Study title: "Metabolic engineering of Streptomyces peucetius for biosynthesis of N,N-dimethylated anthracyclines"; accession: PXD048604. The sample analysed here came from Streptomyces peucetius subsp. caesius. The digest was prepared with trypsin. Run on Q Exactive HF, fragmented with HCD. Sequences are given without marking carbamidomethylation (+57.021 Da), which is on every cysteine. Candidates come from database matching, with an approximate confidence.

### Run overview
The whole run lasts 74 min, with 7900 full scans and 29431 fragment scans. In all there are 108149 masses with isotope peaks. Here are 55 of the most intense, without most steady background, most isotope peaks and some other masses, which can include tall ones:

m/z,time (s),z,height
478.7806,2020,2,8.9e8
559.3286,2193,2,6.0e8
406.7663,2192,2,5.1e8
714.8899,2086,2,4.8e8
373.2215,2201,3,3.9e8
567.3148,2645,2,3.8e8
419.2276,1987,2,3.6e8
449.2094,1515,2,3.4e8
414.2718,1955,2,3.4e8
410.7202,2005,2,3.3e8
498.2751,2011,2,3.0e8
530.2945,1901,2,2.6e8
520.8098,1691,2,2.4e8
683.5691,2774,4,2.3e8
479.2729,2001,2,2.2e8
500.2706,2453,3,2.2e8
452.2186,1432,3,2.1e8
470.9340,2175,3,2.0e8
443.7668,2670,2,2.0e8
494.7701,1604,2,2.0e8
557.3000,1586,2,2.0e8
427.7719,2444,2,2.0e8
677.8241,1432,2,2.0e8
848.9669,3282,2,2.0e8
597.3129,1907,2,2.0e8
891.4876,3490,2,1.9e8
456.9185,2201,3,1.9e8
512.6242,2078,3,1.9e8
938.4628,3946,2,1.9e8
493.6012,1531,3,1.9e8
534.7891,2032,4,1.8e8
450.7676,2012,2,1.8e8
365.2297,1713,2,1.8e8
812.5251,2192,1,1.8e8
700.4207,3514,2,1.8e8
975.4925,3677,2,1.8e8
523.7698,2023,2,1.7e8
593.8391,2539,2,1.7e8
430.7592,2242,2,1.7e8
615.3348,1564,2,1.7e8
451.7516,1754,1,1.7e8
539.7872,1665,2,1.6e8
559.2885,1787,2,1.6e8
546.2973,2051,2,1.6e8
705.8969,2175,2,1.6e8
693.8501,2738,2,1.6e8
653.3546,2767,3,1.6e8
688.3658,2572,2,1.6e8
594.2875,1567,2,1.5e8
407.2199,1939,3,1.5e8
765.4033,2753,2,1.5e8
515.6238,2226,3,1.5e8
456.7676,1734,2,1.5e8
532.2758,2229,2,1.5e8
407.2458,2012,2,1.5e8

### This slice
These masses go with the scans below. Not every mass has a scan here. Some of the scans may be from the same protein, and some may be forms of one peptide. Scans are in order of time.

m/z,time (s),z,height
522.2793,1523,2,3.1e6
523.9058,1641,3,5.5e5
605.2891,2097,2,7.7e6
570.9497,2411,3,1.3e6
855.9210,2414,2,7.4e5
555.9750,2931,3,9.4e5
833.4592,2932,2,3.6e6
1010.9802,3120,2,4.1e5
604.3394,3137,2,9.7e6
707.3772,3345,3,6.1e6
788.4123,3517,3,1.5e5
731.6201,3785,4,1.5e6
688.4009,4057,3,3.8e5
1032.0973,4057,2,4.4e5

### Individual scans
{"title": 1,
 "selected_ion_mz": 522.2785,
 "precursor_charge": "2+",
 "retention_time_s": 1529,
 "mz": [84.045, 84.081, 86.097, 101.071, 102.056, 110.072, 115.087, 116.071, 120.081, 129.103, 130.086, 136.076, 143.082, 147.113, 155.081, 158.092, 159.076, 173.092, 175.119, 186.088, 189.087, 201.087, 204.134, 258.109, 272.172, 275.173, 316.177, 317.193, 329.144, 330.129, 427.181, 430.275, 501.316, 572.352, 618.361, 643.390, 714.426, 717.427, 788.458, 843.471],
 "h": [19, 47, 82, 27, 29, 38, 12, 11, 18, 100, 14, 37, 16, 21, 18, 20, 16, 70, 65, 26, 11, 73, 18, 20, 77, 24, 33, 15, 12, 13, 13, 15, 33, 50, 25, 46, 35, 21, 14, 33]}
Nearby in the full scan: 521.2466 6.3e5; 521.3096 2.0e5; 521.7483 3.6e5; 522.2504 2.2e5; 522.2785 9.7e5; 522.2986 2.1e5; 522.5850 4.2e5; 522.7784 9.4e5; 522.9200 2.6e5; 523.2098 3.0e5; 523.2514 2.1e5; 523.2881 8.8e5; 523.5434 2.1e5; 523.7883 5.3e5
Proposed sequence: AEEAAAAIAAR [99%]
Fragment assignments:
* 175.119 = y1
* 317.193 = y3
* 430.275 = y4
* 501.316 = y5
* 572.352 = y6
* 643.390 = y7
* 714.426 = y8
* 843.471 = y9
* 201.087 = b2
* 330.129 = b3
* 158.092 = y1-NH3
* 173.092 = a2
* 115.087 = AA-CO internal
* 143.082 = AA internal
* 84.045 = immonium E-H2O
* 86.097 = immonium L/I
* 102.056 = immonium E

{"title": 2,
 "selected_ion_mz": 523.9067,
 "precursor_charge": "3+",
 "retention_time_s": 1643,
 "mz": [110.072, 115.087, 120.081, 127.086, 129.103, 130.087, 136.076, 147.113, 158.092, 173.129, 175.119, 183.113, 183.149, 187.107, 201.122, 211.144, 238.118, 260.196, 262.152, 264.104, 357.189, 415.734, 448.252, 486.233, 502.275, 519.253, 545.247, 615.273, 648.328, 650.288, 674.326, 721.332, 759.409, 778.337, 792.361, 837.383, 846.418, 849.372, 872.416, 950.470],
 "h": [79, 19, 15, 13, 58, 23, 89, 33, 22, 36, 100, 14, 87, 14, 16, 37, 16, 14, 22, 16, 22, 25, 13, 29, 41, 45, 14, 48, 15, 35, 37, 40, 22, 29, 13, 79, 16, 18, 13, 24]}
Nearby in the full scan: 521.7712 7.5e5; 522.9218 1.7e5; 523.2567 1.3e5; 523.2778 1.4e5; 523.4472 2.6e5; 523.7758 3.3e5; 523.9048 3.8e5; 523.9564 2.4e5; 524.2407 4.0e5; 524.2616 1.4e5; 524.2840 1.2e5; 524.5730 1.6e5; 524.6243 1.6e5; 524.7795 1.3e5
Proposed sequence: RDVDEYAAMSQER [99%]
From: Acetyl-CoA C-acetyltransferase (OGH68_32580, A0ABY6IFC6)
Fragment assignments:
* 175.119 = y1
* 519.253 = y4
* 650.288 = y5
* 721.332 = y6
* 792.361 = y7
* 486.233 = b4
* 615.273 = b5
* 778.337 = b6
* 849.372 = b7
* 158.092 = y1-NH3
* 136.076 = immonium Y

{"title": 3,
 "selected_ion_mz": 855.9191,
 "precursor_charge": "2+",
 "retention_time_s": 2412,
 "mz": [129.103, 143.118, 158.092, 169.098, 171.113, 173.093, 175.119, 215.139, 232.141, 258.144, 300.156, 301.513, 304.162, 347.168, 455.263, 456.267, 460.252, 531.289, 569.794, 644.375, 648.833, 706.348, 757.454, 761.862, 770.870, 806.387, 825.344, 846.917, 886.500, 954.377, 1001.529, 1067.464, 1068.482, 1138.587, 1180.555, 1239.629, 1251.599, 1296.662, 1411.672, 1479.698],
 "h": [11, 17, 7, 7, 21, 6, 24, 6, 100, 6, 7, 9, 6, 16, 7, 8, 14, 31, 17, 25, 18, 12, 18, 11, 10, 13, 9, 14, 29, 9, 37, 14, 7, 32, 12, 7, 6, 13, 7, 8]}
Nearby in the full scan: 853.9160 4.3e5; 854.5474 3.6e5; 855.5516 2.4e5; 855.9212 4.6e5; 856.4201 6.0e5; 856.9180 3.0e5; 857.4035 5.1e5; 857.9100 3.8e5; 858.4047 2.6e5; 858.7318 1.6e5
Proposed sequence: VAEDGTHDELLALDGR [99%]
Fragment assignments:
* 175.119 = y1
* 232.141 = y2
* 347.168 = y3
* 460.252 = y4
* 531.289 = y5
* 644.375 = y6
* 757.454 = y7
* 886.500 = y8
* 1001.529 = y9
* 1138.587 = y10
* 569.794 = y10(2+)
* 1239.629 = y11
* 1296.662 = y12
* 648.833 = y12(2+)
* 1411.672 = y13
* 706.348 = y13(2+)
* 770.870 = y14(2+)
* 806.387 = y15(2+)
* 171.113 = b2
* 300.156 = b3
* 825.344 = b8
* 954.377 = b9
* 1067.464 = b10
* 1180.555 = b11
* 1251.599 = b12
* 1479.698 = b14
* 158.092 = y1-NH3
* 761.862 = y14-H2O(2+)
* 143.118 = a2
* 846.917 = p-H2O(2+)

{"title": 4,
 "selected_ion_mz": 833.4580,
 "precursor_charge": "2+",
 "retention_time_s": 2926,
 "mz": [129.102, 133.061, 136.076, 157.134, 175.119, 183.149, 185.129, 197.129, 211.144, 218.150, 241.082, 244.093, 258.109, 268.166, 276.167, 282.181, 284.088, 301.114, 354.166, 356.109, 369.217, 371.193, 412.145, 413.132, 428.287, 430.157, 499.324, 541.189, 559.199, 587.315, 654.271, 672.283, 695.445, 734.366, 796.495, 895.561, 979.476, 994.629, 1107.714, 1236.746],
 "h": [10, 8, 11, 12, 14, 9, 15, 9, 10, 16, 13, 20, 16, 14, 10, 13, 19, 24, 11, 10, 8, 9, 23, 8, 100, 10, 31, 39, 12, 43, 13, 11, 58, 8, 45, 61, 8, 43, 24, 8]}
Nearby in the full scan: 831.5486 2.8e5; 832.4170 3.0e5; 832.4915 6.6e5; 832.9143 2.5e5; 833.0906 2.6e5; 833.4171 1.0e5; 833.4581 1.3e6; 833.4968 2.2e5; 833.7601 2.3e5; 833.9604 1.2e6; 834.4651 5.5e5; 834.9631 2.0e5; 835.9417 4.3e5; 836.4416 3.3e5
Proposed sequence: EGDQELVVTPVAPLAK [99%]
Fragment assignments:
* 218.150 = y2
* 428.287 = y4
* 499.324 = y5
* 695.445 = y7
* 796.495 = y8
* 895.561 = y9
* 994.629 = y10
* 1107.714 = y11
* 1236.746 = y12
* 430.157 = b4
* 559.199 = b5
* 672.283 = b6
* 129.102 = y1-H2O
* 284.088 = b3-H2O
* 412.145 = b4-H2O
* 413.132 = b4-NH3
* 541.189 = b5-H2O
* 654.271 = b6-H2O
* 157.134 = LA-CO internal
* 183.149 = PL-CO internal
* 185.129 = LA internal
* 197.129 = PV internal
* 211.144 = PL internal
* 244.093 = DQ internal
* 258.109 = QE internal
* 268.166 = PVA internal
* 282.181 = APL internal
* 301.114 = GDQ internal
* 371.193 = QEL internal

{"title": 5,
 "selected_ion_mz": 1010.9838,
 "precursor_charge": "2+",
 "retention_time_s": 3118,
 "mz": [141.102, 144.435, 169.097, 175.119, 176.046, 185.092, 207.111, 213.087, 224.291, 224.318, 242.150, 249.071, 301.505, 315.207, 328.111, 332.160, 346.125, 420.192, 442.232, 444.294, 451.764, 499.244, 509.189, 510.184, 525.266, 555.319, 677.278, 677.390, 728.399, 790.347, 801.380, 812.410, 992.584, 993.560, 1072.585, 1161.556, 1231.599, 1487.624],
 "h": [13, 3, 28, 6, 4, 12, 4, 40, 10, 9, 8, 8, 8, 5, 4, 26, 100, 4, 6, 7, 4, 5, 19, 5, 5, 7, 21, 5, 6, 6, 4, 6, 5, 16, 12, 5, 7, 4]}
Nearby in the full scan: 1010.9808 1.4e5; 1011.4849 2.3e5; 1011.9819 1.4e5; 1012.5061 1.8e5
Proposed sequence: AAVAELQEQGYALPAYPDD [99%]
Fragment assignments:
* 249.071 = y2
* 346.125 = y3
* 509.189 = y4
* 677.278 = y6
* 790.347 = y7
* 242.150 = b3
* 442.232 = b5
* 555.319 = b6
* 812.410 = b8
* 1231.599 = b12
* 328.111 = y3-H2O
* 141.102 = PA-CO internal
* 169.097 = PA internal
* 185.092 = PD-CO internal
* 213.087 = PD internal
* 332.160 = PAY internal

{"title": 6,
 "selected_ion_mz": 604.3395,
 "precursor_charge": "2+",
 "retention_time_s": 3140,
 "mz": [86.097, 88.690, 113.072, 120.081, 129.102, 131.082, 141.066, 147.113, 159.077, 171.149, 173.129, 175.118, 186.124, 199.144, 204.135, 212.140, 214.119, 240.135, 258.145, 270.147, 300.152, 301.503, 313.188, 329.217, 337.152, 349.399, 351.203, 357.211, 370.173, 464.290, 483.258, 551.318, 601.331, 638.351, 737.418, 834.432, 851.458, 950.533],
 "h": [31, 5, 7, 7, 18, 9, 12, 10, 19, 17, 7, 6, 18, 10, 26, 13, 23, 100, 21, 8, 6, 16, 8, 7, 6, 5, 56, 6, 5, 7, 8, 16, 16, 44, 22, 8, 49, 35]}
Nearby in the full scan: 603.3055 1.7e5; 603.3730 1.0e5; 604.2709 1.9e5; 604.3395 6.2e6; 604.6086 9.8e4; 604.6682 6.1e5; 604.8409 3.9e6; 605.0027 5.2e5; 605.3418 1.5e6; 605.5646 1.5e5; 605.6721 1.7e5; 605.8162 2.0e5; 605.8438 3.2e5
Proposed sequence: GTVVNVSSIFGK [99%]
Fragment assignments:
* 147.113 = y1
* 204.135 = y2
* 351.203 = y3
* 464.290 = y4
* 551.318 = y5
* 638.351 = y6
* 737.418 = y7
* 851.458 = y8
* 950.533 = y9
* 159.077 = b2
* 258.145 = b3
* 357.211 = b4
* 129.102 = y1-H2O
* 186.124 = y2-H2O
* 834.432 = y8-NH3
* 141.066 = b2-H2O
* 240.135 = b3-H2O
* 131.082 = a2
* 329.217 = a4
* 171.149 = VV-CO internal
* 199.144 = VV internal
* 214.119 = VN internal
* 313.188 = VVN internal
* 86.097 = immonium L/I
* 120.081 = immonium F

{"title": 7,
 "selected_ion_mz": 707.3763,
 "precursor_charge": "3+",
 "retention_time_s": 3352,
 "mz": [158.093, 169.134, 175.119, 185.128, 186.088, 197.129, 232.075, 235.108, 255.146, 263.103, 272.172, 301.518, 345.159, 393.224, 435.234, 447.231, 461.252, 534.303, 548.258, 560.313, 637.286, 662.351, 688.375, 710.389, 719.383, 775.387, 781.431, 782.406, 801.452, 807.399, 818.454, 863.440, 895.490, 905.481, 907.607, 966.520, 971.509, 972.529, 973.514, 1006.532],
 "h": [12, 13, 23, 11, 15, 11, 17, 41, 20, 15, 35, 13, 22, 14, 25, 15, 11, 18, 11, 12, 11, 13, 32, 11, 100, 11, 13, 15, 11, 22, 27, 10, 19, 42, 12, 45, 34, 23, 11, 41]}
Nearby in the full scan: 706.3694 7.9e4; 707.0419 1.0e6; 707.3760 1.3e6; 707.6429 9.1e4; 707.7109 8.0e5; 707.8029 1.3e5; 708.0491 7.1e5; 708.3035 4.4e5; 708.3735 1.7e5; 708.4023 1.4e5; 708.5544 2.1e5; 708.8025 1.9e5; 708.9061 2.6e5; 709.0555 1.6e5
Proposed sequence: IAAHLGFANAFTSVGQVYPR with an M+1 precursor [99%]
Fragment assignments:
* 175.119 = y1
* 272.172 = y2
* 435.234 = y3
* 534.303 = y4
* 662.351 = y5
* 719.383 = y6
* 818.454 = y7
* 905.481 = y8
* 1006.532 = y9
* 807.399 = y15(2+)
* 185.128 = b2
* 393.224 = b4
* 710.389 = b7
* 781.431 = b8
* 895.490 = b9
* 966.520 = b10
* 158.093 = y1-NH3
* 255.146 = y2-NH3
* 186.088 = AN internal

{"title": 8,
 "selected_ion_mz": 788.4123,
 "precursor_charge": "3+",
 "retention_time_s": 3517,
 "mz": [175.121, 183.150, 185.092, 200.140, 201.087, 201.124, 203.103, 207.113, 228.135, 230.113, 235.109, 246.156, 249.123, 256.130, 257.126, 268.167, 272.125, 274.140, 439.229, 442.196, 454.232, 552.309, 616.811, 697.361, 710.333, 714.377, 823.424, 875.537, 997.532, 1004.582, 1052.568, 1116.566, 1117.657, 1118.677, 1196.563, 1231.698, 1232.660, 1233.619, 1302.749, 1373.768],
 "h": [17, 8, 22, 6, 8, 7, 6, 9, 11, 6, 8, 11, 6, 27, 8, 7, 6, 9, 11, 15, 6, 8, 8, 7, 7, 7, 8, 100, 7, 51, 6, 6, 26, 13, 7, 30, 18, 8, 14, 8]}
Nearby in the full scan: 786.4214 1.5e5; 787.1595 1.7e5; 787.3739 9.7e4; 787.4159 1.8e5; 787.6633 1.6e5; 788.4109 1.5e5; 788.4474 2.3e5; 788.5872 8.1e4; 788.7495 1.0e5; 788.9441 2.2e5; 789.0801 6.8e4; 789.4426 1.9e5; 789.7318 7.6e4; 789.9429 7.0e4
Proposed sequence: not identified
A peptide near this m/z would explain some peaks: TTAANLEPLLLTYR [z=2] - y1 175.121, b2 203.103, b3 274.140, y3 439.229, y7 875.537, y8 1004.582, y9 1117.657, y10 1231.698, y11 1302.749

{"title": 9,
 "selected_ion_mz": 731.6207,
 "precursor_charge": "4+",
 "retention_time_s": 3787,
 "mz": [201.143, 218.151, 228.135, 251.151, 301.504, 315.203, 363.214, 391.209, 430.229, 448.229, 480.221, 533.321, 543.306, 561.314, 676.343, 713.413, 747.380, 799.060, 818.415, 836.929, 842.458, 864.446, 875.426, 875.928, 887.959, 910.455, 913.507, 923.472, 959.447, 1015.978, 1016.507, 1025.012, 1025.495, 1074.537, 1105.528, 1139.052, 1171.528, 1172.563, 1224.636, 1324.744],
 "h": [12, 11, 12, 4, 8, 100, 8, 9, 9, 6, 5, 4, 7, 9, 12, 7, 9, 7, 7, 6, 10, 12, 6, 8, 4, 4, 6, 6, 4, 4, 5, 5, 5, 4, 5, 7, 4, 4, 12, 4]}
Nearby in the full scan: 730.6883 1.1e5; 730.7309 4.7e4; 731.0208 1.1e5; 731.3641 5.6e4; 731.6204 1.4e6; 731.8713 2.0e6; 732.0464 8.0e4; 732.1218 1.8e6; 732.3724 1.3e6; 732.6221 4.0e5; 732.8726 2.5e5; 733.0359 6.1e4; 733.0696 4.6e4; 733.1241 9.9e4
Proposed sequence: no confident match

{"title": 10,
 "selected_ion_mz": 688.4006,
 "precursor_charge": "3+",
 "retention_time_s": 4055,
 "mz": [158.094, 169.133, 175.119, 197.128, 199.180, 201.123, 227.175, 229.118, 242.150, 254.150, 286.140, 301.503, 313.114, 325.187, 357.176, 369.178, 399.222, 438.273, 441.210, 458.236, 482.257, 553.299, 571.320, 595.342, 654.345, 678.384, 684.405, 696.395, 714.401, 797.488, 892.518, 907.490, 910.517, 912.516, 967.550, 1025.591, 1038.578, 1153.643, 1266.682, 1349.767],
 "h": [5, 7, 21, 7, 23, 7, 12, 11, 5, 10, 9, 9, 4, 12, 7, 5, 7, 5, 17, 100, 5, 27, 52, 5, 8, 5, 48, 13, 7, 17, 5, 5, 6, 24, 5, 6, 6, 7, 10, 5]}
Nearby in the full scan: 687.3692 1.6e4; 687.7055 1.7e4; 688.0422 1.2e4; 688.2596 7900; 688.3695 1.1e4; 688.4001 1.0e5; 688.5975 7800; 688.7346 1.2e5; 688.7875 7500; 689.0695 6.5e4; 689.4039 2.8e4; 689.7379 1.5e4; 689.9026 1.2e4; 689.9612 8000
Proposed sequence: LIGDLTTPVGALDLLLPGER [99%]
Fragment assignments:
* 175.119 = y1
* 458.236 = y4
* 571.320 = y5
* 684.405 = y6
* 797.488 = y7
* 912.516 = y8
* 1025.591 = y9
* 1153.643 = y11
* 1349.767 = y13
* 227.175 = b2
* 399.222 = b4
* 714.401 = b7
* 910.517 = b9
* 967.550 = b10
* 1038.578 = b11
* 1266.682 = b13
* 158.094 = y1-NH3
* 441.210 = y4-NH3
* 553.299 = y5-H2O
* 595.342 = b6-H2O
* 696.395 = b7-H2O
* 892.518 = b9-H2O
* 199.180 = a2
* 169.133 = PV-CO internal
* 197.128 = PV internal
* 201.123 = DL-CO internal
* 229.118 = DL internal
* 242.150 = GAL internal
* 254.150 = PVG internal
* 286.140 = IGD internal
* 325.187 = PVGA internal
* 357.176 = GALD internal
* 438.273 = PVGAL internal

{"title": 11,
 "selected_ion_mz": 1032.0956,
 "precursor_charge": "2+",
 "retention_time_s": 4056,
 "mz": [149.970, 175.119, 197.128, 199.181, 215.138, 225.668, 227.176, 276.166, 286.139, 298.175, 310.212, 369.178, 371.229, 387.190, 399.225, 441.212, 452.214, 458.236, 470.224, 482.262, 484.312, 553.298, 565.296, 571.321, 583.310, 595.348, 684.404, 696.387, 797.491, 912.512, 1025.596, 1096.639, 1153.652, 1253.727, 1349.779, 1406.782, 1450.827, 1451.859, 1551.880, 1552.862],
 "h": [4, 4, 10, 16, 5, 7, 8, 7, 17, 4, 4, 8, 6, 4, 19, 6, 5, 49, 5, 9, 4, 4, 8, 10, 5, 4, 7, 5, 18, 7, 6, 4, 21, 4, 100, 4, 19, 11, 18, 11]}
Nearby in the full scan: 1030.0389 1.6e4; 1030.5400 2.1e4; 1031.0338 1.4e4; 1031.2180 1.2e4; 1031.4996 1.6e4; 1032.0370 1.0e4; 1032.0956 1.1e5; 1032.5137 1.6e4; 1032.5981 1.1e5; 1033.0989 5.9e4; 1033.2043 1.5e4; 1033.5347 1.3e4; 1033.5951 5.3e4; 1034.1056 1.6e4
Same neutral mass as scan 10, at another charge and at about the same time. Shared peaks include scan 10's y4, y5, y6, y7, y8, y9, y11 and y13.
Proposed sequence: LIGDLTTPVGALDLLLPGER [99%]
Fragment assignments:
* 175.119 = y1
* 458.236 = y4
* 571.321 = y5
* 684.404 = y6
* 797.491 = y7
* 912.512 = y8
* 1025.596 = y9
* 1096.639 = y10
* 1153.652 = y11
* 1349.779 = y13
* 1450.827 = y14
* 1551.880 = y15
* 227.176 = b2
* 399.225 = b4
* 441.212 = y4-NH3
* 595.348 = b6-H2O
* 696.387 = b7-H2O
* 199.181 = a2
* 371.229 = a4
* 197.128 = PV internal
* 215.138 = LT internal
* 286.139 = IGD internal
* 298.175 = TPV internal
* 387.190 = GDLT internal
* 553.298 = PVGALD internal

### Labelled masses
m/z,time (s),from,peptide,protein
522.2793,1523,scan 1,AEEAAAAIAAR,-
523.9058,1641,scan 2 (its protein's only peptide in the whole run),RDVDEYAAMSQER,Acetyl-CoA C-acetyltransferase (A0ABY6IFC6) (rests on one peptide)
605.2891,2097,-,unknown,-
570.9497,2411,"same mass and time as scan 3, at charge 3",VAEDGTHDELLALDGR,-
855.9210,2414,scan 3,VAEDGTHDELLALDGR,-
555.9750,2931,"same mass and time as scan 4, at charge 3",EGDQELVVTPVAPLAK,-
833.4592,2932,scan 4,EGDQELVVTPVAPLAK,-
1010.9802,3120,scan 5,AAVAELQEQGYALPAYPDD,-
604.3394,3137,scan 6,GTVVNVSSIFGK,-
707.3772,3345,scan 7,IAAHLGFANAFTSVGQVYPR with an M+1 precursor,-
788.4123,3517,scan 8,unknown,-
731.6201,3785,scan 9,unknown,-
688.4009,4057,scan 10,LIGDLTTPVGALDLLLPGER,-
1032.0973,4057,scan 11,LIGDLTTPVGALDLLLPGER,-